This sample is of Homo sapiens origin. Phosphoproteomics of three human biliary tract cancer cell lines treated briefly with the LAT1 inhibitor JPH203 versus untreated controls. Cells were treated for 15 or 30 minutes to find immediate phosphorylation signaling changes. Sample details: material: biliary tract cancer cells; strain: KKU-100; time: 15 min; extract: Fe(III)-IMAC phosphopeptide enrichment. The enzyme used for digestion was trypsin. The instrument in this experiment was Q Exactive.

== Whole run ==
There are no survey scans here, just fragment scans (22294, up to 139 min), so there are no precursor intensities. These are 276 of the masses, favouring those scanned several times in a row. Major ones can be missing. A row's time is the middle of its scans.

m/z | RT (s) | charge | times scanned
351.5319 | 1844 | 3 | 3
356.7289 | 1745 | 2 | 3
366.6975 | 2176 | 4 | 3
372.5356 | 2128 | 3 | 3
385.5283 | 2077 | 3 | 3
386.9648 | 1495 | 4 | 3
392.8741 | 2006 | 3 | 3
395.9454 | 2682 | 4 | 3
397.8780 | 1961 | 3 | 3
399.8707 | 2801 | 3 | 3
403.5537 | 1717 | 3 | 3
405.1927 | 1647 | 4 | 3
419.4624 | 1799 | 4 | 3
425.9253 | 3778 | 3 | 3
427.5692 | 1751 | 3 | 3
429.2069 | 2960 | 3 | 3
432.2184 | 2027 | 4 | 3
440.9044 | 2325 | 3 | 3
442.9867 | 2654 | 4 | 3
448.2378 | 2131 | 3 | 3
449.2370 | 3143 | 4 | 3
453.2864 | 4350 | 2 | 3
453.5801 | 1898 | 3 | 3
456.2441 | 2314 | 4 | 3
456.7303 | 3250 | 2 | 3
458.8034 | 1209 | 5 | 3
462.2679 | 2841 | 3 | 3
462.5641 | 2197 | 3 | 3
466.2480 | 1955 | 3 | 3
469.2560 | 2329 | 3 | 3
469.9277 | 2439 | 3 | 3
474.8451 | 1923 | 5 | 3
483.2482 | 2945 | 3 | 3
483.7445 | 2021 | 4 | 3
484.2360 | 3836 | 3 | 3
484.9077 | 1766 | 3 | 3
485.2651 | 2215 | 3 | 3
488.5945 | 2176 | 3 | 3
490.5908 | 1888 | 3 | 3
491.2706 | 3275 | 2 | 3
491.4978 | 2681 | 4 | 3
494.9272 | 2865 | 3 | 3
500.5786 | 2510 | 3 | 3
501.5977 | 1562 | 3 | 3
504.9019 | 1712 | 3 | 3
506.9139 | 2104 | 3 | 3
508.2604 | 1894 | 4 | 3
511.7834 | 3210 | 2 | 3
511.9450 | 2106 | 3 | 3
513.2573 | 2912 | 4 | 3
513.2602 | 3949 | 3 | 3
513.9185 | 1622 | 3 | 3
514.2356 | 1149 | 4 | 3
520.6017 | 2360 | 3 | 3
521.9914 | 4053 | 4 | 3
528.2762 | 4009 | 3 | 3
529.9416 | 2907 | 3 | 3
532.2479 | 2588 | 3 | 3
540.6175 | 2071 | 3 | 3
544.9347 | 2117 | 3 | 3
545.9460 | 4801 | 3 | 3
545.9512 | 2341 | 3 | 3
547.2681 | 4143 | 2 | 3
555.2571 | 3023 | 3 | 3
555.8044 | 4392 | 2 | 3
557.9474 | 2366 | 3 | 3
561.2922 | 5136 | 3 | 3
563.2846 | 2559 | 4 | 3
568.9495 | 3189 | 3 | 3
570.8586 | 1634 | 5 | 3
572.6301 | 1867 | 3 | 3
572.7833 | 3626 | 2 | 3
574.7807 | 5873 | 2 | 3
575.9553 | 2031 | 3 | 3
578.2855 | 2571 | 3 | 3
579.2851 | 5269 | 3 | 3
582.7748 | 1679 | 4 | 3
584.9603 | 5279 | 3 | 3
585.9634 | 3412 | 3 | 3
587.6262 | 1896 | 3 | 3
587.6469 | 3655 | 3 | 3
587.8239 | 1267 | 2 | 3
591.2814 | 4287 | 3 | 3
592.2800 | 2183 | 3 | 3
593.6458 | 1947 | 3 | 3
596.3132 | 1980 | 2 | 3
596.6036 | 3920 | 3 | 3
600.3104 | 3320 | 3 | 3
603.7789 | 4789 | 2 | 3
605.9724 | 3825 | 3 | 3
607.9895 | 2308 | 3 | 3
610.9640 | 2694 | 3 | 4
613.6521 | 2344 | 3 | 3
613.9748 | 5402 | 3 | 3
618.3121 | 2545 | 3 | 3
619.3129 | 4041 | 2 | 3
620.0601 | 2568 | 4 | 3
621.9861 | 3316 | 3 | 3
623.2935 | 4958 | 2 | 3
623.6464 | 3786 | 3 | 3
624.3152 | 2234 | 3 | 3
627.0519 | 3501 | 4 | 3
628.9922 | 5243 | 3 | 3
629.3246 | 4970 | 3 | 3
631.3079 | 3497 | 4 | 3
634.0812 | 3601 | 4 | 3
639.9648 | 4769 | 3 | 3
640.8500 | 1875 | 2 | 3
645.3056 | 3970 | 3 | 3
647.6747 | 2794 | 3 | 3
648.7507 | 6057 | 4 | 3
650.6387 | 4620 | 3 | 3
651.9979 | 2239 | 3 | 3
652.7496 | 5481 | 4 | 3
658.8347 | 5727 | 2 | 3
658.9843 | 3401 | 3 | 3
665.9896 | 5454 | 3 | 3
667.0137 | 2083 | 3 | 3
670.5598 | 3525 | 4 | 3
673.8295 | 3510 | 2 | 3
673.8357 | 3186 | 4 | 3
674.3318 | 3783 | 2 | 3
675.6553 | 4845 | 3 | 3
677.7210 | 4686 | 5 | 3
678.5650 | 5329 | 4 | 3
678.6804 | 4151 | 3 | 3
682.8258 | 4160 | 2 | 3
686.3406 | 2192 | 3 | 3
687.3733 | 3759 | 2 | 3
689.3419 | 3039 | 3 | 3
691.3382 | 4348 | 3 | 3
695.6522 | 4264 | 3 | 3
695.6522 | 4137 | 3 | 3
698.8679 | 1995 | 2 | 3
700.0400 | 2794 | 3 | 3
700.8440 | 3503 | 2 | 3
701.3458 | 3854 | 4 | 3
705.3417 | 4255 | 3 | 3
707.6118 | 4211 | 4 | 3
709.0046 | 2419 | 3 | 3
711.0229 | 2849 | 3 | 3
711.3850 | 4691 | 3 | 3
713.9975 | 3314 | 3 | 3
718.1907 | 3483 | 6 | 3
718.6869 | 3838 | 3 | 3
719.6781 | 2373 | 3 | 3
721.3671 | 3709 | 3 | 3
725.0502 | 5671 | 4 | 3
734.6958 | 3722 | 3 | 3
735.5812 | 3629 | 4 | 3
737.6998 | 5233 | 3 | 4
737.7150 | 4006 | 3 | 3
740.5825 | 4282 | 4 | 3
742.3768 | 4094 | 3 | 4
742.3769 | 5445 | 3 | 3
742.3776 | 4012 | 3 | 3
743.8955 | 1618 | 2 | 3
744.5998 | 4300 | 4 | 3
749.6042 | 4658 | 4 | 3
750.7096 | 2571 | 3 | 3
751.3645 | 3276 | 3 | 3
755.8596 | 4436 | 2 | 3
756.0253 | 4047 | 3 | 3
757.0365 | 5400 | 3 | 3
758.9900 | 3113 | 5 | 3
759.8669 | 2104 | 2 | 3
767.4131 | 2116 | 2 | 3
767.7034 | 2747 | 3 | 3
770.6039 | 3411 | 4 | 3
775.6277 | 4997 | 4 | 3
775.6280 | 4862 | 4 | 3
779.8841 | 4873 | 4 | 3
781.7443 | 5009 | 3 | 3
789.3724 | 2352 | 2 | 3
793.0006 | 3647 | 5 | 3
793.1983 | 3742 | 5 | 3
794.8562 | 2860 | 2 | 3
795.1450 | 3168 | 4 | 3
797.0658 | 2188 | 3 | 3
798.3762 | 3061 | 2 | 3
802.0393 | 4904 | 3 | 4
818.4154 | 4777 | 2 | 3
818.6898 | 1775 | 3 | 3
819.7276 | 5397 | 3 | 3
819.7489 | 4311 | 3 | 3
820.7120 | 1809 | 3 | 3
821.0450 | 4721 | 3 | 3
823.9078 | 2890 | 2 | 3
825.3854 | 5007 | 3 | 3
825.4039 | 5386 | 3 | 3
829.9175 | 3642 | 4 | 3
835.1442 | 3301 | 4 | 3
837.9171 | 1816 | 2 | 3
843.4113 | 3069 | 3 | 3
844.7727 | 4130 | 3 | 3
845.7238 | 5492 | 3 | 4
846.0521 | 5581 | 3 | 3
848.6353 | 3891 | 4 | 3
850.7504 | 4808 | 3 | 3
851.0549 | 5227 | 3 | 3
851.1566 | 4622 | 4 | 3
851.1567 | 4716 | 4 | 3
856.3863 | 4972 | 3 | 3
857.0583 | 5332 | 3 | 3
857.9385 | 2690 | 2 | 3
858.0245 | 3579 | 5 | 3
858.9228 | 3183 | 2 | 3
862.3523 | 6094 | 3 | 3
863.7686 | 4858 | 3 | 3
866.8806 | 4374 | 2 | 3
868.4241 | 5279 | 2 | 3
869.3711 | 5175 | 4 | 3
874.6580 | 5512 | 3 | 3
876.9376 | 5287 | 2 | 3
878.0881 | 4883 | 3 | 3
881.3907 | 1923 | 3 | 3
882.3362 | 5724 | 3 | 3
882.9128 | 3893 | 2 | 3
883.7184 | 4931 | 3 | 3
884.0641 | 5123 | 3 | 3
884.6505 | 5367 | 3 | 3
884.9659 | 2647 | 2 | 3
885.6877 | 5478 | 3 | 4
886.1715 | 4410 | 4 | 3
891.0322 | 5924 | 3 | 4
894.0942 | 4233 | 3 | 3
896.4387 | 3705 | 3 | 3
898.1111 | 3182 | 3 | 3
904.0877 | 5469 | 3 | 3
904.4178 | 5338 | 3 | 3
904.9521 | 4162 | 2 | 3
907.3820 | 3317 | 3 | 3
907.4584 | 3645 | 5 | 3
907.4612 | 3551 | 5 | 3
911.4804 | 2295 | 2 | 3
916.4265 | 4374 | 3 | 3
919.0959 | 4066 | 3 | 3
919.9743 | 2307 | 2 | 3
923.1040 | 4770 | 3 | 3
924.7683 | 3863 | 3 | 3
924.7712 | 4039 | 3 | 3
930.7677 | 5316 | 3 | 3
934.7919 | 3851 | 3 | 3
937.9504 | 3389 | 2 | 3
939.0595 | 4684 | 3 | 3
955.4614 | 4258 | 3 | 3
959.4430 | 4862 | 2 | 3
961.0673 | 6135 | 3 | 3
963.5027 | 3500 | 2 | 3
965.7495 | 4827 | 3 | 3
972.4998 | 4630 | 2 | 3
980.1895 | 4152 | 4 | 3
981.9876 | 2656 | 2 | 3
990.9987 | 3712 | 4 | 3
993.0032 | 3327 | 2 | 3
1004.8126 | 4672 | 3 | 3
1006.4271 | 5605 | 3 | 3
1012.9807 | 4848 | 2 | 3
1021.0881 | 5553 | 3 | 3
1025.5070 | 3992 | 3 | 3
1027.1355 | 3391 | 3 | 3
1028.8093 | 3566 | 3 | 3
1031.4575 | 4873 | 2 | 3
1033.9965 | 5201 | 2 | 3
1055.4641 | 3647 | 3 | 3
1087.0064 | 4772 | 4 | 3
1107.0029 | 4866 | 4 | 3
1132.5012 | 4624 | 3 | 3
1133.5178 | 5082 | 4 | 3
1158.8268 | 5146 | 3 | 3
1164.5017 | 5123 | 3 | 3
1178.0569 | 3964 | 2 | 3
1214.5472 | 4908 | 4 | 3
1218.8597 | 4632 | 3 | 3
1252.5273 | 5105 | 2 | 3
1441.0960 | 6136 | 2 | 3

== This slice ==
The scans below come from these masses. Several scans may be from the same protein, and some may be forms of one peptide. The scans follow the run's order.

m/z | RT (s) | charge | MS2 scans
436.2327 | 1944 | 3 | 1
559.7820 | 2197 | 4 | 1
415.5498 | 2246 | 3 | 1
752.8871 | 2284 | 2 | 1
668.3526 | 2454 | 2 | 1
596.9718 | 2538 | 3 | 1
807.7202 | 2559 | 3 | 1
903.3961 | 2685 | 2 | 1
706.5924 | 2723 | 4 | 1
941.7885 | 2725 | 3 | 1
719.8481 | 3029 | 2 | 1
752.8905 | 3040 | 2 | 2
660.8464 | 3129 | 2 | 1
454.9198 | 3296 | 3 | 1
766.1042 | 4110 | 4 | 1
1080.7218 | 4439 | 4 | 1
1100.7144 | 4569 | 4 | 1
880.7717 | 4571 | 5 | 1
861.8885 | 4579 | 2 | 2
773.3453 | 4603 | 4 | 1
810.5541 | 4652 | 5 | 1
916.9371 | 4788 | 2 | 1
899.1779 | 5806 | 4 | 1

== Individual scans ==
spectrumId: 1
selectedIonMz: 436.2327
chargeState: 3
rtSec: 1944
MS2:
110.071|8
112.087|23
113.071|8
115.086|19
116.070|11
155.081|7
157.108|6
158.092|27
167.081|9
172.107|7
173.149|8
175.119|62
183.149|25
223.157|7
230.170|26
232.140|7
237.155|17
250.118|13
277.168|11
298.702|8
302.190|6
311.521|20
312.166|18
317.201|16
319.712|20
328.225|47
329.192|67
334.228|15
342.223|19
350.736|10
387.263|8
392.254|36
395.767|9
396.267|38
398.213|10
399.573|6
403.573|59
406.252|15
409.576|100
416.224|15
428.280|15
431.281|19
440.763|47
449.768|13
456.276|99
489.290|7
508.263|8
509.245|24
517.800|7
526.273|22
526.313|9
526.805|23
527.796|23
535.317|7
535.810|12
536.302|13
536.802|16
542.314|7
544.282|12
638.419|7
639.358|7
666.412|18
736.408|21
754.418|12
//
Ranked matches:
* [+229.1629]-SRPIQS[+79.9663]PGR - 99%
Peaks accounted for: 112.087 [immonium R-NH3]; 155.081 [internal-PG]; 157.108 [y1-H2O]; 158.092 [y1-NH3]; 175.119 [y1]; 230.170 [whole tag]; 232.140 [y2]; 237.155 [b2(2+)]; 277.168 [b3-NH3(2+)]; 312.166 [y3-NH3]; 317.201 [b1]; 329.192 [y3]; 342.223 [b4(2+)]; 398.213 [y4-H3PO4]; 403.573 [precursor-H3PO4(3+)]; 406.252 [b5(2+)]; 440.763 [b6-H3PO4(2+)]; 456.276 [b2-NH3]; 489.290 [b7-H3PO4(2+)]; 517.800 [b8-H3PO4(2+)]; 526.273 [y5-H3PO4]; 639.358 [y6-H3PO4]; 666.412 [b4-NH3]; 736.408 [y7-H3PO4]

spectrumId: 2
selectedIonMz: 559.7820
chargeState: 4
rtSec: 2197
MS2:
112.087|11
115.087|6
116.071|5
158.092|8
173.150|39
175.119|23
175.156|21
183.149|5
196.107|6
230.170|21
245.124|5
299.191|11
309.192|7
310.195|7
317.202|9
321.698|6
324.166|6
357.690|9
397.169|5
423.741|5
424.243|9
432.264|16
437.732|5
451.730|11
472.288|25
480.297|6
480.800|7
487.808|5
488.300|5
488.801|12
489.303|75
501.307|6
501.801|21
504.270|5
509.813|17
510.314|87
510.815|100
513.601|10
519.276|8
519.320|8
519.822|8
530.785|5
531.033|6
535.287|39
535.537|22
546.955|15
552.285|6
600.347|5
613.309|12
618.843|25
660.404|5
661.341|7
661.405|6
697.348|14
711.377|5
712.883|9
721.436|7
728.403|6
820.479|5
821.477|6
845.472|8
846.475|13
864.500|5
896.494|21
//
Ranked matches:
* [+229.1629]-SGS[+79.9663]RDSTPSRPAQQPLSR - 45%
* [+229.1629]-S[+79.9663]GSRDSTPSRPAQQPLSR - 40%
* none of these - 15%
Peaks accounted for under the best match: 112.087 [immonium R-NH3]; 158.092 [y1-NH3]; 175.119 [y1]; 230.170 [whole tag]; 245.124 [y2-NH3]; 317.202 [b1]; 357.690 [b5-H3PO4(2+)]; 451.730 [b7-H3PO4(2+)]; 472.288 [y4]; 535.287 [precursor-H3PO4(4+)]; 535.537 [precursor-H3PO4(4+) iso1]; 600.347 [y5]; 618.843 [y11(2+)]; 711.377 [y6-NH3]; 712.883 [y13(2+)]; 728.403 [y6]; 896.494 [y8]

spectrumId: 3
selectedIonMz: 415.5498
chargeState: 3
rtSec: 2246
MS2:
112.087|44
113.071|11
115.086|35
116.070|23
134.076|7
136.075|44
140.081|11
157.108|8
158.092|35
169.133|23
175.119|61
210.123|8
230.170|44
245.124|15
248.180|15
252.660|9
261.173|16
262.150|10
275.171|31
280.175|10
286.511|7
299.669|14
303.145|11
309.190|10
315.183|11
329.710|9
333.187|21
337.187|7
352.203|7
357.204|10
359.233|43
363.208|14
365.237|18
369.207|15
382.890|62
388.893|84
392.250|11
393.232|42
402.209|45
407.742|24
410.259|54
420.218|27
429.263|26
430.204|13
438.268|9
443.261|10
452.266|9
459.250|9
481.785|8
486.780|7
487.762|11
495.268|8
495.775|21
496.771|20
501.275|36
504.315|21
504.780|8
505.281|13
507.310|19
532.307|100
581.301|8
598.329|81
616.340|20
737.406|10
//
Ranked matches:
* [+229.1629]-YRPVS[+79.9663]ASR - 99%
Peaks accounted for: 112.087 [immonium R-NH3]; 136.075 [immonium Y]; 157.108 [y1-H2O]; 158.092 [y1-NH3]; 175.119 [y1]; 230.170 [whole tag]; 245.124 [y2-NH3]; 262.150 [y2]; 275.171 [b2(2+)]; 299.669 [y6-H3PO4(2+)]; 333.187 [y3]; 365.237 [a1]; 382.890 [precursor-H3PO4(3+)]; 393.232 [b1]; 402.209 [y4-H3PO4]; 407.742 [b5-H3PO4(2+)]; 443.261 [b6-H3PO4(2+)]; 486.780 [b7-H3PO4(2+)]; 501.275 [y5-H3PO4]; 532.307 [b2-NH3]; 598.329 [y6-H3PO4]

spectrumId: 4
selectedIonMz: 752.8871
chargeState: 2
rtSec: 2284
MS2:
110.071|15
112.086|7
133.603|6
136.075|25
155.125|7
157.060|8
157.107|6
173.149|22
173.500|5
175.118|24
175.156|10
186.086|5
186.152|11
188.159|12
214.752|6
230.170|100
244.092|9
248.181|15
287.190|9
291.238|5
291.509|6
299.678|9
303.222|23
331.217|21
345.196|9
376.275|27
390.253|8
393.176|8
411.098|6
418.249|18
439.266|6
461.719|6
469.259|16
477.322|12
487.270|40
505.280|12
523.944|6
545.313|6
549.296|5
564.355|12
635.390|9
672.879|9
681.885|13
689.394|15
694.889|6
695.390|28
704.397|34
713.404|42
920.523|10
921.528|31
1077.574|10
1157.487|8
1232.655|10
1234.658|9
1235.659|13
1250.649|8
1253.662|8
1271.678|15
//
Ranked matches:
* [+229.1629]-TSS[+79.9663]PSTASTK[+229.1629] - 85%
* [+229.1629]-TSSPS[+79.9663]TASTK[+229.1629] - 5%
Peaks accounted for under the best match: 230.170 [whole tag]; 303.222 [a1]; 331.217 [b1]; 376.275 [y1]; 390.253 [a2]; 418.249 [b2]; 477.322 [y2]; 487.270 [b3-H3PO4]; 564.355 [y3]; 635.390 [y4]; 920.523 [y7]

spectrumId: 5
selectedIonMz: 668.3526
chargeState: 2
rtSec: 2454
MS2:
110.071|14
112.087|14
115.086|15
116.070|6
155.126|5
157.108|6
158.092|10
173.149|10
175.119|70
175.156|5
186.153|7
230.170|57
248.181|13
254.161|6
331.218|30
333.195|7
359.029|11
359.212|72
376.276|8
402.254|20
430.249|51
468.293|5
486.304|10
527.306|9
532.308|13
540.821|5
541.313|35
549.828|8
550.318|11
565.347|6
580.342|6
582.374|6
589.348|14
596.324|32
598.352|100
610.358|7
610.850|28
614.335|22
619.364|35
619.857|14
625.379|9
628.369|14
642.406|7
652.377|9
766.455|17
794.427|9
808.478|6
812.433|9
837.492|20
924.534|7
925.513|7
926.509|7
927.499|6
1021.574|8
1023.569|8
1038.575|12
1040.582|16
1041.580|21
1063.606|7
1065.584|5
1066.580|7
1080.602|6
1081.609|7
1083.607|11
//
Ranked matches:
* [+229.1629]-EAPS[+79.9663]PTLRR - 90%
* [+229.1629]-EAPSPT[+79.9663]LRR - 10%
Peaks accounted for under the best match: 112.087 [immonium R-NH3]; 157.108 [y1-H2O]; 158.092 [y1-NH3]; 175.119 [y1]; 230.170 [whole tag]; 331.218 [y2]; 359.212 [b1]; 402.254 [a2]; 430.249 [b2]; 468.293 [internal-PTLR]; 527.306 [b3]; 532.308 [b8-H3PO4(2+)]; 596.324 [b4-H3PO4]; 619.364 [precursor-H3PO4(2+)]; 625.379 [y5-NH3]; 642.406 [y5]; 794.427 [b6-H3PO4]; 808.478 [y7-H3PO4]; 1063.606 [b8-H3PO4]

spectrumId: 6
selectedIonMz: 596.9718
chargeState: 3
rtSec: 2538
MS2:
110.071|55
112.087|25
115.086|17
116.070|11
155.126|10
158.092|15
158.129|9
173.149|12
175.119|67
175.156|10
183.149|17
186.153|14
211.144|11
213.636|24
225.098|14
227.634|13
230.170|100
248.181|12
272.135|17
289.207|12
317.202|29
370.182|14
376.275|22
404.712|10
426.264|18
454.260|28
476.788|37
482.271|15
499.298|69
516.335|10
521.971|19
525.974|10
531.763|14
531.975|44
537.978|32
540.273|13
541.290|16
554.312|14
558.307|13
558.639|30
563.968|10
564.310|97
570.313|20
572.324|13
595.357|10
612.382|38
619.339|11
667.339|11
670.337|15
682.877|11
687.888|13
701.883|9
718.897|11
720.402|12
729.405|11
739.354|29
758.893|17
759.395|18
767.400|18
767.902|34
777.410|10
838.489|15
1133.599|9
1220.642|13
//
Ranked matches:
* [+229.1629]-SHSES[+79.9663]PSRLPINR - 99%
Peaks accounted for: 110.071 [immonium H]; 112.087 [immonium R-NH3]; 158.092 [y1-NH3]; 175.119 [y1]; 183.149 [internal-LP-CO]; 211.144 [internal-LP]; 225.098 [internal-HS]; 227.634 [b2(2+)]; 230.170 [whole tag]; 272.135 [y2-NH3]; 289.207 [a1]; 317.202 [b1]; 370.182 [b5-H3PO4(2+)]; 426.264 [a2]; 454.260 [b2]; 476.788 [y8(2+)]; 482.271 [y4-NH3]; 499.298 [y4]; 540.273 [b8-H3PO4(2+)]; 541.290 [b3]; 564.310 [precursor-H3PO4(3+)]; 595.357 [y5-NH3]; 612.382 [y5]; 619.339 [y11-H3PO4(2+)]; 670.337 [b4]; 701.883 [b11-H3PO4(2+)]; 739.354 [b5-H3PO4]; 838.489 [y7-NH3]

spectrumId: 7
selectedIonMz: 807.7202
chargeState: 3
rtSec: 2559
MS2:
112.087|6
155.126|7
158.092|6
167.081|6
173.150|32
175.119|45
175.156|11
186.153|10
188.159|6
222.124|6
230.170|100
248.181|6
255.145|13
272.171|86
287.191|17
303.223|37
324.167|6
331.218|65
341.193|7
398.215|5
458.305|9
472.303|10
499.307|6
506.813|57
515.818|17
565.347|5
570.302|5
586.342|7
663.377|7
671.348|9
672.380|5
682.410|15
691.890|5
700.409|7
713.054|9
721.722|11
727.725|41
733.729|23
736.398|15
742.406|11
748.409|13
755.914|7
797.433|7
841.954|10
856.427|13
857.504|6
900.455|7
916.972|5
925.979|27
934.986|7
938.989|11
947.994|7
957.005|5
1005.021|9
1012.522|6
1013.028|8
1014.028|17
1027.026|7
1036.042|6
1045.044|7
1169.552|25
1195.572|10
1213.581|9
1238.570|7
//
Ranked matches:
* [+229.1629]-TPASK[+229.1629]S[+79.9663]PSEGQTATTS[+79.9663]PR - 90%
Peaks accounted for: 112.087 [immonium R-NH3]; 158.092 [y1-NH3]; 175.119 [y1]; 230.170 [whole tag]; 255.145 [y2-NH3]; 272.171 [y2]; 303.223 [a1]; 331.218 [b1]; 341.193 [y3-H3PO4]; 472.303 [b5(2+)]; 499.307 [b3]; 506.813 [b6-H3PO4(2+)]; 586.342 [b4]; 663.377 [b9-H3PO4(2+)]; 691.890 [b10-H3PO4(2+)]; 755.914 [b11-H3PO4(2+)]; 841.954 [b13-H3PO4(2+)]; 900.455 [y9-H3PO4]; 1213.581 [y12-H3PO4]

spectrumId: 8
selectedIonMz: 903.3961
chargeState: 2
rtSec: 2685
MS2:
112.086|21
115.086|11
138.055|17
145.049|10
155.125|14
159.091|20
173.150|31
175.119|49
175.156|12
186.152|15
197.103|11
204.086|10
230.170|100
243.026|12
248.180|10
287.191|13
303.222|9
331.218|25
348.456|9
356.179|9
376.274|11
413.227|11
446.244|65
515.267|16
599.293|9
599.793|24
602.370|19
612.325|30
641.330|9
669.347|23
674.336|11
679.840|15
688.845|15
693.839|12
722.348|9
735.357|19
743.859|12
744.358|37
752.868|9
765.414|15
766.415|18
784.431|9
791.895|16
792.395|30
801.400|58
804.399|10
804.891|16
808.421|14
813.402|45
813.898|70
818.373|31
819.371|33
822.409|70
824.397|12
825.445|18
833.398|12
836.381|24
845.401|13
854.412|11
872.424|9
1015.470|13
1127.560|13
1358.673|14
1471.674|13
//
Ranked matches: unidentified

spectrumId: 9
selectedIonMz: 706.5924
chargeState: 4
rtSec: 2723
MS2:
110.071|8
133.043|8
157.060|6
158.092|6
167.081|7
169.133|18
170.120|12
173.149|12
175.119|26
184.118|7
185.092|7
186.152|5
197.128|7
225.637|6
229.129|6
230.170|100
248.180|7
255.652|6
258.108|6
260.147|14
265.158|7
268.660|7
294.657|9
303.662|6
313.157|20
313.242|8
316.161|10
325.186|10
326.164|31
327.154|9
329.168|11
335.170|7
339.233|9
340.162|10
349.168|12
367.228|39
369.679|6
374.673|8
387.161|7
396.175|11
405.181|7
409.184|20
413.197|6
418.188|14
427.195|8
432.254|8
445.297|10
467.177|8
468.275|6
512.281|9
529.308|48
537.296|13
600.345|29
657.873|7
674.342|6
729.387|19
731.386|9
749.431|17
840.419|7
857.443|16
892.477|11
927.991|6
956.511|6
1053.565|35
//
Ranked matches:
* [+229.1629]-HTS[+79.9663]C[+57.0215]SSAGNDSK[+229.1629]PVQEAPSVAR - 75%
* [+229.1629]-HTSC[+57.0215]S[+79.9663]SAGNDSK[+229.1629]PVQEAPSVAR - 10%
* [+229.1629]-HTSC[+57.0215]SS[+79.9663]AGNDSK[+229.1629]PVQEAPSVAR - 5%
* [+229.1629]-HT[+79.9663]SC[+57.0215]SSAGNDSK[+229.1629]PVQEAPSVAR - 5%
Peaks accounted for under the best match: 110.071 [immonium H]; 133.043 [immonium C(cam)]; 158.092 [y1-NH3]; 167.081 [internal-PS-H2O]; 169.133 [internal-PV-CO]; 175.119 [y1]; 184.118 [b1(2+)]; 185.092 [internal-PS]; 197.128 [internal-PV]; 225.637 [b2-H2O(2+)]; 229.129 [y2-NH3]; 230.170 [whole tag]; 258.108 [internal-QE]; 265.158 [y5(2+)]; 325.186 [internal-PVQ]; 339.233 [a1]; 349.168 [b4-H3PO4(2+)]; 367.228 [b1]; 432.254 [y4]; 445.297 [internal-SK[+229.1629]]; 468.275 [b2]; 512.281 [y5-NH3]; 529.308 [y5]; 537.296 [b3-H3PO4]; 600.345 [y6]; 729.387 [y7]; 749.431 [y12(2+)]; 840.419 [y8-NH3]; 857.443 [y8]; 892.477 [y15(2+)]; 927.991 [y16(2+)]; 956.511 [y9]; 1053.565 [y10]

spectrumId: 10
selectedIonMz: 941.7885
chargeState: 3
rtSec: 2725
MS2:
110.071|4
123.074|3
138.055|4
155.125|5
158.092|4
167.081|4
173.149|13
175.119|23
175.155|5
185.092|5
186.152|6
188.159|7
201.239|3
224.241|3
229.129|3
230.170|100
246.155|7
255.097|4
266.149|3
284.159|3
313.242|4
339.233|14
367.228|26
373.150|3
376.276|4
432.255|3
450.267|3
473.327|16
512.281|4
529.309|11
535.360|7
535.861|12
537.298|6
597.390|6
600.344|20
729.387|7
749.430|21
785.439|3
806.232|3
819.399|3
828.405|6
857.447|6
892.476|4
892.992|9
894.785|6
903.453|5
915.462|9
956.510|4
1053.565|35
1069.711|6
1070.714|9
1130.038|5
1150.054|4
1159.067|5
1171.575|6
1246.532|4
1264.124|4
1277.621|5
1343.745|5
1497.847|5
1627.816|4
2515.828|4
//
Ranked matches:
* [+229.1629]-HTS[+79.9663]C[+57.0215]SSAGNDSK[+229.1629]PVQEAPSVAR - 40%
* [+229.1629]-HT[+79.9663]SC[+57.0215]SSAGNDSK[+229.1629]PVQEAPSVAR - 25%
* [+229.1629]-HTSC[+57.0215]S[+79.9663]SAGNDSK[+229.1629]PVQEAPSVAR - 20%
* [+229.1629]-HTSC[+57.0215]SS[+79.9663]AGNDSK[+229.1629]PVQEAPSVAR - 15%
Peaks accounted for under the best match: 110.071 [immonium H]; 158.092 [y1-NH3]; 175.119 [y1]; 229.129 [y2-NH3]; 230.170 [whole tag]; 246.155 [y2]; 266.149 [internal-PSV-H2O]; 284.159 [internal-PSV]; 339.233 [a1]; 367.228 [b1]; 432.255 [y4]; 450.267 [b2-H2O]; 512.281 [y5-NH3]; 529.309 [y5]; 537.298 [b3-H3PO4]; 600.344 [y6]; 729.387 [y7]; 749.430 [y12(2+)]; 857.447 [y8]; 892.476 [y15(2+)]; 956.510 [y9]; 1053.565 [y10]; 1497.847 [y12]

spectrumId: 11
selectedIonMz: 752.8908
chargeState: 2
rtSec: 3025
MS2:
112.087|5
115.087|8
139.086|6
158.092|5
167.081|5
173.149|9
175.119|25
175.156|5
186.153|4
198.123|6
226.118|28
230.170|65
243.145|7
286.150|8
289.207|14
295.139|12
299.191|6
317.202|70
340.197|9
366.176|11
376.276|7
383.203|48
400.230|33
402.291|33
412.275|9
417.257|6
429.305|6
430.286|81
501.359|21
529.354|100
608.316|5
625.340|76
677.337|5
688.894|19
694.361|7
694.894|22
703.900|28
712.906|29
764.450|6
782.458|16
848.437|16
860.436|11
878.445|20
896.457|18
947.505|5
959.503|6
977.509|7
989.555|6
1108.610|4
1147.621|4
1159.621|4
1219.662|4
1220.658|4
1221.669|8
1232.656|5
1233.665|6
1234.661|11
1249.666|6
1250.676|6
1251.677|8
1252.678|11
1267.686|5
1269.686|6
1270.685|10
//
Ranked matches:
* [+229.1629]-SIVPSS[+79.9663]PQPQR - 95%
Peaks accounted for: 112.087 [immonium R-NH3]; 158.092 [y1-NH3]; 175.119 [y1]; 198.123 [internal-PQ-CO]; 226.118 [internal-PQ]; 230.170 [whole tag]; 286.150 [y2-NH3]; 289.207 [a1]; 317.202 [b1]; 383.203 [y3-NH3]; 400.230 [y3]; 402.291 [a2]; 412.275 [b2-H2O]; 430.286 [b2]; 501.359 [a3]; 529.354 [b3]; 608.316 [y5-NH3]; 625.340 [y5]; 694.361 [y6-H3PO4]; 703.900 [precursor-H3PO4(2+)]; 782.458 [b6-H3PO4]; 878.445 [y8-H3PO4]

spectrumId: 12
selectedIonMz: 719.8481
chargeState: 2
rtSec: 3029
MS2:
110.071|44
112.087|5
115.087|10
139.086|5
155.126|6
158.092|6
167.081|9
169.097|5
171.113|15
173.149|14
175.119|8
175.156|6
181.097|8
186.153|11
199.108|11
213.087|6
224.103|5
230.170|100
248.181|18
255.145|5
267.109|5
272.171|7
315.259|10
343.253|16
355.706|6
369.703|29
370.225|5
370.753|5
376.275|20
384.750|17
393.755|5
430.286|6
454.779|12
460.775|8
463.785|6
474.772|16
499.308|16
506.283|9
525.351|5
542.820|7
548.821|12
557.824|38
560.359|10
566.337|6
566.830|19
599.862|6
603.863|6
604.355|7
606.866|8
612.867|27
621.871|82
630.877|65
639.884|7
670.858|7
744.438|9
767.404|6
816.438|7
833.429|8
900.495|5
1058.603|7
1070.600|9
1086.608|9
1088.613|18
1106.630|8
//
Ranked matches:
* [+229.1629]-LSSSS[+79.9663]THSAPR - 25%
* [+229.1629]-LSS[+79.9663]SSTHSAPR - 20%
* [+229.1629]-LSSSST[+79.9663]HSAPR - 15%
* [+229.1629]-LSSSSTHS[+79.9663]APR - 5%
* none of these - 35%
Peaks accounted for under the best match: 110.071 [immonium H]; 112.087 [immonium R-NH3]; 158.092 [y1-NH3]; 175.119 [y1]; 230.170 [whole tag]; 255.145 [y2-NH3]; 272.171 [y2]; 315.259 [a1]; 343.253 [b1]; 430.286 [b2]; 499.308 [b3-H2O]; 604.355 [b4]; 670.858 [precursor-H3PO4(2+)]

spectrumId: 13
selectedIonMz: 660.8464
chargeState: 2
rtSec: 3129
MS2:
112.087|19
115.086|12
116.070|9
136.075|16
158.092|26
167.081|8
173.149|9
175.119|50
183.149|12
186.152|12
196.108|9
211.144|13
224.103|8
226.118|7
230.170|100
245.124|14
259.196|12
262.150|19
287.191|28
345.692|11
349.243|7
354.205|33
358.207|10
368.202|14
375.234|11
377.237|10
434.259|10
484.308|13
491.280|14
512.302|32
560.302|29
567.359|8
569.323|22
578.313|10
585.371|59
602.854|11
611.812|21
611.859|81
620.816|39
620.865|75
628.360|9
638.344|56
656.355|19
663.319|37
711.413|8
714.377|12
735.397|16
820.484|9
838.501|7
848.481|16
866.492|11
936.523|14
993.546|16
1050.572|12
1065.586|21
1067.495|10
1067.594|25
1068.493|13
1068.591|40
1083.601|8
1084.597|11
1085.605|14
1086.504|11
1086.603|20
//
Ranked matches:
* [+229.1629]-GPQGS[+79.9663]PLLSR - 99%
Peaks accounted for: 112.087 [immonium R-NH3]; 158.092 [y1-NH3]; 175.119 [y1]; 230.170 [whole tag]; 245.124 [y2-NH3]; 259.196 [a1]; 262.150 [y2]; 287.191 [b1]; 358.207 [y3-NH3]; 375.234 [y3]; 484.308 [a3]; 512.302 [b3]; 567.359 [y5-H2O]; 569.323 [b4]; 585.371 [y5]; 611.859 [precursor-H3PO4(2+)]; 638.344 [b5-H3PO4]; 711.413 [y7-H3PO4]; 735.397 [b6-H3PO4]; 848.481 [b7-H3PO4]; 936.523 [y9-H3PO4]

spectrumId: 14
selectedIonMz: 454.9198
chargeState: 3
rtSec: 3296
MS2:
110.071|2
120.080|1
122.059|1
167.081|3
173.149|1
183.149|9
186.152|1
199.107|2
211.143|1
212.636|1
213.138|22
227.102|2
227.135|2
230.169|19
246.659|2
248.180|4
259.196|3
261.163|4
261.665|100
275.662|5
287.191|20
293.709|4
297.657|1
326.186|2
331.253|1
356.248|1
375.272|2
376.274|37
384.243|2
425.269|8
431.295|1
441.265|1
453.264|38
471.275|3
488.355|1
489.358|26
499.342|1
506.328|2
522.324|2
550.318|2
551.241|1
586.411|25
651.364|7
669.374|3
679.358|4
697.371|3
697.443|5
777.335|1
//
Ranked matches:
* [+229.1629]-GPS[+79.9663]PEPLK[+229.1629] - 99%
Peaks accounted for: 183.149 [internal-PL-CO]; 199.107 [internal-PE-CO]; 211.143 [internal-PL]; 227.102 [internal-PE]; 230.169 [whole tag]; 259.196 [a1]; 287.191 [b1]; 293.709 [y3(2+)]; 356.248 [a2]; 376.274 [y1]; 384.243 [b2]; 441.265 [y6-H3PO4(2+)]; 453.264 [b3-H3PO4]; 489.358 [y2]; 550.318 [b4-H3PO4]; 551.241 [b3]; 586.411 [y3]; 679.358 [b5-H3PO4]; 697.443 [y4-H2O]; 777.335 [b5]

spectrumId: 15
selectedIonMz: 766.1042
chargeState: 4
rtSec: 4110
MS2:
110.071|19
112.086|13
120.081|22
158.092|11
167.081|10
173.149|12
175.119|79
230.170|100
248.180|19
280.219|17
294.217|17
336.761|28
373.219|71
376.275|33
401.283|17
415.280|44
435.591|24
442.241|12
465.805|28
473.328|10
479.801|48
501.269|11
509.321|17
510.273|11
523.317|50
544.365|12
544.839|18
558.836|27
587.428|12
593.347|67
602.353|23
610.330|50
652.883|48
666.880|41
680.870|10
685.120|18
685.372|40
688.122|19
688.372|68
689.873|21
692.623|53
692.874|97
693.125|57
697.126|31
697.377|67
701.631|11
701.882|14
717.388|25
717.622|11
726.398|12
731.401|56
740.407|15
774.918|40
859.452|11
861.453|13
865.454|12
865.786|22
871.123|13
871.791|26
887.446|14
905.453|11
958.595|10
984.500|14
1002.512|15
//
Ranked matches:
* [+229.1629]-K[+229.1629]LEESAS[+79.9663]FESLS[+79.9663]PSSRPAS[+79.9663]PTR - 20%
* [+229.1629]-K[+229.1629]LEESASFES[+79.9663]LS[+79.9663]PSSRPAS[+79.9663]PTR - 20%
* [+229.1629]-K[+229.1629]LEESAS[+79.9663]FESLSPS[+79.9663]SRPAS[+79.9663]PTR - 10%
* [+229.1629]-K[+229.1629]LEESASFES[+79.9663]LSPS[+79.9663]SRPAS[+79.9663]PTR - 10%
* none of these - 40%
Peaks accounted for under the best match: 112.086 [immonium R-NH3]; 120.081 [immonium F]; 158.092 [y1-NH3]; 175.119 [y1]; 230.170 [whole tag]; 294.217 [b1(2+)]; 373.219 [y3]; 415.280 [b3(2+)]; 442.241 [y4-H3PO4]; 479.801 [b4(2+)]; 523.317 [b5(2+)]; 558.836 [b6(2+)]; 587.428 [b1]; 593.347 [b7-H3PO4(2+)]; 610.330 [y6-H3PO4]; 666.880 [b8-H3PO4(2+)]; 731.401 [b9-H3PO4(2+)]; 774.918 [b10-H3PO4(2+)]; 958.595 [b4]

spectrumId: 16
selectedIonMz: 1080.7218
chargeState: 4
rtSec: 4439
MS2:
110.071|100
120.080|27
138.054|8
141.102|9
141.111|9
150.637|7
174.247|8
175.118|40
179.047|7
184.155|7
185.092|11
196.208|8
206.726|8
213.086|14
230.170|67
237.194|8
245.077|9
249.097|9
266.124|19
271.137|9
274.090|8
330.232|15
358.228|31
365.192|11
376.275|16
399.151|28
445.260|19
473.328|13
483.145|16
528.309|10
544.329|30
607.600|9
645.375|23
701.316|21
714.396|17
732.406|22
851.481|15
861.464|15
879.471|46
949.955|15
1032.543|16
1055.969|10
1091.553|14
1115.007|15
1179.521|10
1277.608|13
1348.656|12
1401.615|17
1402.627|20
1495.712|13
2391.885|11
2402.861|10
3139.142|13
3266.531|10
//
Ranked matches:
* [+229.1629]-QSVTSFPDADAFHHQVHDDDLLS[+79.9663]SS[+79.9663]EEEC[+57.0215]K[+229.1629]DR - 30%
* [+229.1629]-QSVTSFPDADAFHHQVHDDDLLS[+79.9663]S[+79.9663]SEEEC[+57.0215]K[+229.1629]DR - 30%
* [+229.1629]-QSVTSFPDADAFHHQVHDDDLLSS[+79.9663]S[+79.9663]EEEC[+57.0215]K[+229.1629]DR - 30%
Peaks accounted for under the best match: 110.071 [immonium H]; 120.080 [immonium F]; 175.118 [y1]; 185.092 [internal-PD-CO]; 213.086 [internal-PD]; 230.170 [whole tag]; 266.124 [internal-HQ]; 330.232 [a1]; 358.228 [b1]; 365.192 [internal-HQV]; 399.151 [internal-PDAD]; 445.260 [b2]; 483.145 [internal-HDDD]; 544.329 [b3]; 645.375 [b4]; 714.396 [b5-H2O]; 732.406 [b5]; 851.481 [a6]; 861.464 [b6-H2O]; 879.471 [b6]; 1091.553 [b8]; 1277.608 [b10]; 1348.656 [b11]; 1495.712 [b12]

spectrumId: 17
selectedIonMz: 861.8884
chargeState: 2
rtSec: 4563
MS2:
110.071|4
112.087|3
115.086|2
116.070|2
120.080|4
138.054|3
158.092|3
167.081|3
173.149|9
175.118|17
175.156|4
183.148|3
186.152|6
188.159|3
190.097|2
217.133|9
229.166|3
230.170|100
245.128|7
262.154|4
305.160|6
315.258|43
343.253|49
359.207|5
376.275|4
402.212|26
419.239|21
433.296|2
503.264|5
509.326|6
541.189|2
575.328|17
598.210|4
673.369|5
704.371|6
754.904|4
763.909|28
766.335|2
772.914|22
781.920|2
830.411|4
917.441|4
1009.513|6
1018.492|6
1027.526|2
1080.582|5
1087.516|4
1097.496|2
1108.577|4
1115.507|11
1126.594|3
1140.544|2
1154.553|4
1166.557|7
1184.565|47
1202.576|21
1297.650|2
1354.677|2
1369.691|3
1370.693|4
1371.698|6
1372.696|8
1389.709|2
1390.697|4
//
Ranked matches:
* [+229.1629]-LPS[+79.9663]TSGS[+79.9663]EGVPFR - 65%
* [+229.1629]-LPS[+79.9663]TS[+79.9663]GSEGVPFR - 30%
* [+229.1629]-LPS[+79.9663]T[+79.9663]SGSEGVPFR - 5%
Peaks accounted for under the best match: 112.087 [immonium R-NH3]; 120.080 [immonium F]; 158.092 [y1-NH3]; 175.118 [y1]; 230.170 [whole tag]; 305.160 [y2-NH3]; 315.258 [a1]; 343.253 [b1]; 402.212 [y3-NH3]; 419.239 [y3]; 509.326 [b3-H3PO4]; 575.328 [y5]; 704.371 [y6]; 830.411 [y8-H3PO4]; 917.441 [y9-H3PO4]; 1018.492 [y10-H3PO4]

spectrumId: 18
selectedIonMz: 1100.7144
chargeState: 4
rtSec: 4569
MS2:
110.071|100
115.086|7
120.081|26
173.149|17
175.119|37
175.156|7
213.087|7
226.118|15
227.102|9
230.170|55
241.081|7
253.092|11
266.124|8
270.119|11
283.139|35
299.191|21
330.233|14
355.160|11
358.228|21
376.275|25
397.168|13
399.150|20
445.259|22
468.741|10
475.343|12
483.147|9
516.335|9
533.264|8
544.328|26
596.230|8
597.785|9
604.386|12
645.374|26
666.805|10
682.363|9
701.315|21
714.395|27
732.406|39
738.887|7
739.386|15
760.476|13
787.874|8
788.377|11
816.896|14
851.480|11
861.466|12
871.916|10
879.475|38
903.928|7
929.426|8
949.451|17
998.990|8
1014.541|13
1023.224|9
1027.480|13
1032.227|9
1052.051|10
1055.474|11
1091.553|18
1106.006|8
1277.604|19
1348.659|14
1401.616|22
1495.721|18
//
Ranked matches:
* [+229.1629]-QSVTSFPDADAFHHQVHDDDLLS[+79.9663]S[+79.9663]S[+79.9663]EEEC[+57.0215]K[+229.1629]DR - 85%
* none of these - 15%
Peaks accounted for: 110.071 [immonium H]; 120.081 [immonium F]; 175.119 [y1]; 213.087 [internal-PD]; 230.170 [whole tag]; 253.092 [internal-HD]; 266.124 [internal-HQ]; 330.233 [a1]; 358.228 [b1]; 399.150 [internal-PDAD]; 445.259 [b2]; 468.741 [y5(2+)]; 483.147 [internal-HDDD]; 516.335 [a3]; 533.264 [y6(2+)]; 544.328 [b3]; 597.785 [y7(2+)]; 645.374 [b4]; 714.395 [b5-H2O]; 732.406 [b5]; 816.896 [b13(2+)]; 851.480 [a6]; 861.466 [b6-H2O]; 879.475 [b6]; 949.451 [b15(2+)]; 998.990 [b16(2+)]; 1091.553 [b8]; 1277.604 [b10]; 1348.659 [b11]; 1495.721 [b12]

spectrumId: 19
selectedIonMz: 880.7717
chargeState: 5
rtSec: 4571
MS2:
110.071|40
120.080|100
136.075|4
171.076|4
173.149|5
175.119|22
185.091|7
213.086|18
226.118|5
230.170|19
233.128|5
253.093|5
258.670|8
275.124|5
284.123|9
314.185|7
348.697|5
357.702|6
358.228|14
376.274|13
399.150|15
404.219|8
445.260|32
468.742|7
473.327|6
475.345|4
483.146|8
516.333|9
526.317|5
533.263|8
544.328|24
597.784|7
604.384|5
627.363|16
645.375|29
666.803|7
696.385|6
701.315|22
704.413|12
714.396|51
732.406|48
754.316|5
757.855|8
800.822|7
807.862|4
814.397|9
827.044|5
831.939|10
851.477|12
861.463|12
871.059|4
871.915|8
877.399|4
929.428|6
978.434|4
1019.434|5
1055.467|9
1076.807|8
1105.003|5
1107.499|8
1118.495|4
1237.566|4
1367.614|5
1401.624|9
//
Ranked matches:
* [+229.1629]-QSVTS[+79.9663]FPDADAFHHQVHDDDLLS[+79.9663]SS[+79.9663]EEEC[+57.0215]K[+229.1629]DR - 20%
* [+229.1629]-QSVTSFPDADAFHHQVHDDDLLS[+79.9663]S[+79.9663]S[+79.9663]EEEC[+57.0215]K[+229.1629]DR - 20%
* [+229.1629]-QSVTS[+79.9663]FPDADAFHHQVHDDDLLSS[+79.9663]S[+79.9663]EEEC[+57.0215]K[+229.1629]DR - 15%
* [+229.1629]-QSVTS[+79.9663]FPDADAFHHQVHDDDLLS[+79.9663]S[+79.9663]SEEEC[+57.0215]K[+229.1629]DR - 15%
* none of these - 30%
Peaks accounted for under the best match: 110.071 [immonium H]; 120.080 [immonium F]; 175.119 [y1]; 185.091 [internal-PD-CO]; 213.086 [internal-PD]; 230.170 [whole tag]; 253.093 [internal-HD]; 275.124 [internal-HH]; 284.123 [internal-PDA]; 358.228 [b1]; 399.150 [internal-PDAD]; 404.219 [y4(2+)]; 445.260 [b2]; 468.742 [y5(2+)]; 483.146 [internal-HDDD]; 516.333 [a3]; 526.317 [b3-H2O]; 533.263 [y6(2+)]; 544.328 [b3]; 597.784 [y7(2+)]; 627.363 [b4-H2O]; 645.375 [b4]; 714.396 [b5-H3PO4]; 861.463 [b6-H3PO4]; 1107.499 [b17(2+)]

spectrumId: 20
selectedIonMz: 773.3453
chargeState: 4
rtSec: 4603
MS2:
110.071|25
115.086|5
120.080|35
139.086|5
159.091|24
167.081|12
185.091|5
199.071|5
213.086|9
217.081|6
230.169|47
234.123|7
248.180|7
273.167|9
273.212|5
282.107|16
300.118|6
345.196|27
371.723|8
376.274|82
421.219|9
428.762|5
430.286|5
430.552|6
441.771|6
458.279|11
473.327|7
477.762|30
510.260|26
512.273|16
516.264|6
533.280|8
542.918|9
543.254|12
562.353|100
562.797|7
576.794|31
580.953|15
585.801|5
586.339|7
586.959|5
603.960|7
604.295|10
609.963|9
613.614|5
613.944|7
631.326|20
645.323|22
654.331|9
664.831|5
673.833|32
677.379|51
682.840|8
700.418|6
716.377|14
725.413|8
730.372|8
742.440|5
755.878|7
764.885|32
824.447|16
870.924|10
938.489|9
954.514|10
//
Ranked matches:
* [+229.1629]-DIQRPDS[+79.9663]EHGLS[+79.9663]PDSENFDWK[+229.1629] - 85%
* [+229.1629]-DIQRPDS[+79.9663]EHGLSPDS[+79.9663]ENFDWK[+229.1629] - 15%
Peaks accounted for under the best match: 110.071 [immonium H]; 120.080 [immonium F]; 159.091 [immonium W]; 185.091 [internal-PD-CO]; 199.071 [internal-SE-H2O]; 213.086 [internal-PD]; 217.081 [internal-SE]; 230.169 [whole tag]; 273.167 [y2-NH3(2+)]; 282.107 [internal-PDS-H2O]; 300.118 [internal-PDS]; 345.196 [b1]; 371.723 [b4(2+)]; 376.274 [y1]; 430.286 [a2]; 458.279 [b2]; 477.762 [b6(2+)]; 512.273 [b7-H3PO4(2+)]; 562.353 [y2]; 576.794 [b8-H3PO4(2+)]; 586.339 [b3]; 645.323 [b9-H3PO4(2+)]; 673.833 [b10-H3PO4(2+)]; 677.379 [y3]; 725.413 [b4-NH3]; 730.372 [b11-H3PO4(2+)]; 742.440 [b4]; 824.447 [y4]; 938.489 [y5]; 954.514 [b6]

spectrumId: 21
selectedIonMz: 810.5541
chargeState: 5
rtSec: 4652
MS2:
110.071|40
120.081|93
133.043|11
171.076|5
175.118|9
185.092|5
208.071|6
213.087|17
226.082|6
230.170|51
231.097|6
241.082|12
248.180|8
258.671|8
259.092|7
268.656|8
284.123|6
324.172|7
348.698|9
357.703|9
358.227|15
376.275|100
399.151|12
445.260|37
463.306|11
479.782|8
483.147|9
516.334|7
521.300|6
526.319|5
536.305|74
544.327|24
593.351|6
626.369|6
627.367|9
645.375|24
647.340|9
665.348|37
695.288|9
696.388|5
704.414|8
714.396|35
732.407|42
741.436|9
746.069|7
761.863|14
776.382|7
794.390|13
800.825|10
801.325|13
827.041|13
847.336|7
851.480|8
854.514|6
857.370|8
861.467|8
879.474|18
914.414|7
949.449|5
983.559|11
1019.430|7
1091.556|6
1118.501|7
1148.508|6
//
Ranked matches:
* [+229.1629]-QSVTSFPDADAFHHQVHDDDLLS[+79.9663]S[+79.9663]SEEEC[+57.0215]K[+229.1629] - 30%
* [+229.1629]-QSVTSFPDADAFHHQVHDDDLLS[+79.9663]SS[+79.9663]EEEC[+57.0215]K[+229.1629] - 30%
* [+229.1629]-QSVTSFPDADAFHHQVHDDDLLSS[+79.9663]S[+79.9663]EEEC[+57.0215]K[+229.1629] - 30%
Peaks accounted for under the best match: 110.071 [immonium H]; 120.081 [immonium F]; 133.043 [immonium C(cam)]; 185.092 [internal-PD-CO]; 213.087 [internal-PD]; 230.170 [whole tag]; 231.097 [internal-EE-CO]; 241.082 [internal-EE-H2O]; 259.092 [internal-EE]; 268.656 [y2(2+)]; 284.123 [internal-PDA]; 324.172 [y3-H2O(2+)]; 358.227 [b1]; 376.275 [y1]; 399.151 [internal-PDAD]; 445.260 [b2]; 483.147 [internal-HDDD]; 516.334 [a3]; 526.319 [b3-H2O]; 536.305 [y2]; 544.327 [b3]; 627.367 [b4-H2O]; 645.375 [b4]; 647.340 [y3-H2O]; 665.348 [y3]; 704.414 [a5]; 714.396 [b5-H2O]; 732.407 [b5]; 776.382 [y4-H2O]; 794.390 [y4]; 827.041 [b20(3+)]; 851.480 [a6]; 861.467 [b6-H2O]; 879.474 [b6]; 949.449 [b15(2+)]; 1091.556 [b8]

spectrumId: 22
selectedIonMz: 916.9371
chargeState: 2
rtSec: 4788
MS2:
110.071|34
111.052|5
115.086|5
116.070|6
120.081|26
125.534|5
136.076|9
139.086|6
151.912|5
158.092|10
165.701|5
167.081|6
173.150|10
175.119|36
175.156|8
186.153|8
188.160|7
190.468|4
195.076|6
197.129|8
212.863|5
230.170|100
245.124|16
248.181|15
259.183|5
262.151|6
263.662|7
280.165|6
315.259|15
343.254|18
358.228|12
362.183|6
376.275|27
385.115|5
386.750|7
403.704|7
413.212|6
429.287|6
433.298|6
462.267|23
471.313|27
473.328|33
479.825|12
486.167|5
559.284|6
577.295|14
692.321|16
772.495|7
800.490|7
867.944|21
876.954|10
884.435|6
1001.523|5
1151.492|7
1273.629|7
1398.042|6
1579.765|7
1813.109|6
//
Ranked matches:
* [+229.1629]-LQLS[+79.9663]FQDDDSISR - 99%
Peaks accounted for: 120.081 [immonium F]; 158.092 [y1-NH3]; 175.119 [y1]; 230.170 [whole tag]; 245.124 [y2-NH3]; 262.151 [y2]; 315.259 [a1]; 343.254 [b1]; 462.267 [y4]; 471.313 [b2]; 559.284 [y5-H2O]; 577.295 [y5]; 692.321 [y6]; 800.490 [b5-H3PO4]; 867.944 [precursor-H3PO4(2+)]; 1151.492 [y10-H3PO4]; 1273.629 [b9-H3PO4]

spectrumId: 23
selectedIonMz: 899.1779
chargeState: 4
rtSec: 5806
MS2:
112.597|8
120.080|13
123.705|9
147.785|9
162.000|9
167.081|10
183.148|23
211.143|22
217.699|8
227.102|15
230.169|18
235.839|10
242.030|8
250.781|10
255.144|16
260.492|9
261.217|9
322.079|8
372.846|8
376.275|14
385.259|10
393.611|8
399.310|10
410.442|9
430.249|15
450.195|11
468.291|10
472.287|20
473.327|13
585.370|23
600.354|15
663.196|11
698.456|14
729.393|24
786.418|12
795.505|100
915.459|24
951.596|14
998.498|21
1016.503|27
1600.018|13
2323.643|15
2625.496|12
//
Ranked matches:
* [+229.1629]-AEGIEGETLTAS[+79.9663]PQAPGS[+79.9663]PEDSEGVPLISLPR - 40%
* [+229.1629]-AEGIEGETLTAS[+79.9663]PQAPGSPEDS[+79.9663]EGVPLISLPR - 10%
* [+229.1629]-AEGIEGETLT[+79.9663]ASPQAPGS[+79.9663]PEDSEGVPLISLPR - 10%
* [+229.1629]-AEGIEGETLT[+79.9663]AS[+79.9663]PQAPGSPEDSEGVPLISLPR - 10%
* none of these - 30%
Peaks accounted for under the best match: 183.148 [internal-PL-CO]; 211.143 [internal-PL]; 227.102 [internal-PE]; 230.169 [whole tag]; 255.144 [y2-NH3]; 322.079 [internal-PGS[+79.9663]]; 385.259 [y3]; 430.249 [b2]; 472.287 [y4]; 585.370 [y5]; 600.354 [b4]; 663.196 [internal-PGS[+79.9663]PED]; 698.456 [y6]; 729.393 [b5]; 786.418 [b6]; 795.505 [y7]; 915.459 [b7]; 951.596 [y9]; 998.498 [b8-H2O]; 1016.503 [b8]

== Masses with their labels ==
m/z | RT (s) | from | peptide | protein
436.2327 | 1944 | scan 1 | [+229.1629]-SRPIQS[+79.9663]PGR | APC
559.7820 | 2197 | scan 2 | [+229.1629]-SGS[+79.9663]RDSTPSRPAQQPLSR (site uncertain) | APC
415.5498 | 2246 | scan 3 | [+229.1629]-YRPVS[+79.9663]ASR | EMD
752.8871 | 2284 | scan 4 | [+229.1629]-TSS[+79.9663]PSTASTK[+229.1629] (site uncertain) | APC
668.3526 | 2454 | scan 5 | [+229.1629]-EAPS[+79.9663]PTLRR (site uncertain) | APC
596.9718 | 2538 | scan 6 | [+229.1629]-SHSES[+79.9663]PSRLPINR | APC
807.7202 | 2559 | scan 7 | [+229.1629]-TPASK[+229.1629]S[+79.9663]PSEGQTATTS[+79.9663]PR | APC
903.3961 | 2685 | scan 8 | no label | -
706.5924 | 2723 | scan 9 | [+229.1629]-HTS[+79.9663]C[+57.0215]SSAGNDSK[+229.1629]PVQEAPSVAR (site uncertain) | STIM2
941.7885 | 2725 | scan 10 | [+229.1629]-HTS[+79.9663]C[+57.0215]SSAGNDSK[+229.1629]PVQEAPSVAR (site uncertain) | STIM2
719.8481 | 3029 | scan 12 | [+229.1629]-LSSSS[+79.9663]THSAPR (only a guess) | APC, if the peptide is right
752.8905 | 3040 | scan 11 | [+229.1629]-SIVPSS[+79.9663]PQPQR | STIM2
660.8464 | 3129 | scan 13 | [+229.1629]-GPQGS[+79.9663]PLLSR | CEP192
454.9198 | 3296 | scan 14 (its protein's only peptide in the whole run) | [+229.1629]-GPS[+79.9663]PEPLK[+229.1629] | CENPI (rests on one peptide)
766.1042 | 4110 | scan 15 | [+229.1629]-K[+229.1629]LEESAS[+79.9663]FESLS[+79.9663]PSSRPAS[+79.9663]PTR (only a guess) | APC, if the peptide is right
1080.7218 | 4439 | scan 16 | [+229.1629]-QSVTSFPDADAFHHQVHDDDLLS[+79.9663]SS[+79.9663]EEEC[+57.0215]K[+229.1629]DR (site uncertain) | EMD
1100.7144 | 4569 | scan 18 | [+229.1629]-QSVTSFPDADAFHHQVHDDDLLS[+79.9663]S[+79.9663]S[+79.9663]EEEC[+57.0215]K[+229.1629]DR | EMD
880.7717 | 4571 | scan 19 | [+229.1629]-QSVTS[+79.9663]FPDADAFHHQVHDDDLLS[+79.9663]SS[+79.9663]EEEC[+57.0215]K[+229.1629]DR (only a guess) | EMD, if the peptide is right
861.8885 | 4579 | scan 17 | [+229.1629]-LPS[+79.9663]TSGS[+79.9663]EGVPFR (site uncertain) | EPHA2
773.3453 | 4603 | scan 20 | [+229.1629]-DIQRPDS[+79.9663]EHGLS[+79.9663]PDSENFDWK[+229.1629] (site uncertain) | APC
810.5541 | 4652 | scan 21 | [+229.1629]-QSVTSFPDADAFHHQVHDDDLLS[+79.9663]S[+79.9663]SEEEC[+57.0215]K[+229.1629] (site uncertain) | EMD
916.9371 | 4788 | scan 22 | [+229.1629]-LQLS[+79.9663]FQDDDSISR | CEP192
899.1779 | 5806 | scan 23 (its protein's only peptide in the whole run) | [+229.1629]-AEGIEGETLTAS[+79.9663]PQAPGS[+79.9663]PEDSEGVPLISLPR (only a guess) | SZT2, if the peptide is right (rests on one peptide)

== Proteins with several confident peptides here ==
- Scans 1, 2, 4, 5, 6, 7 and 20: 7 peptides of Adenomatous polyposis coli protein (APC, P25054). These scans cover residues 2082-2102, 2255-2272, 2302-2326, 2348-2357, 2446-2454 and 2531-2543 of its 2843 residues. Scans 12 and 15 may belong here too.
- Scans 3, 16, 18 and 21: 3 peptides of Emerin (EMD, P50402). These scans cover residues 119-150 and 167-174 of its 254 residues. Scan 19 may belong here too.
- Scans 9, 10 and 11: 2 peptides of Stromal interaction molecule 2 (STIM2, Q9P246). These scans cover residues 518-528 and 695-716 of its 746 residues.
- Scans 13 and 22: 2 peptides of Centrosomal protein of 192 kDa (CEP192, Q8TEP8). These scans cover residues 89-101 and 2106-2115 of its 2537 residues.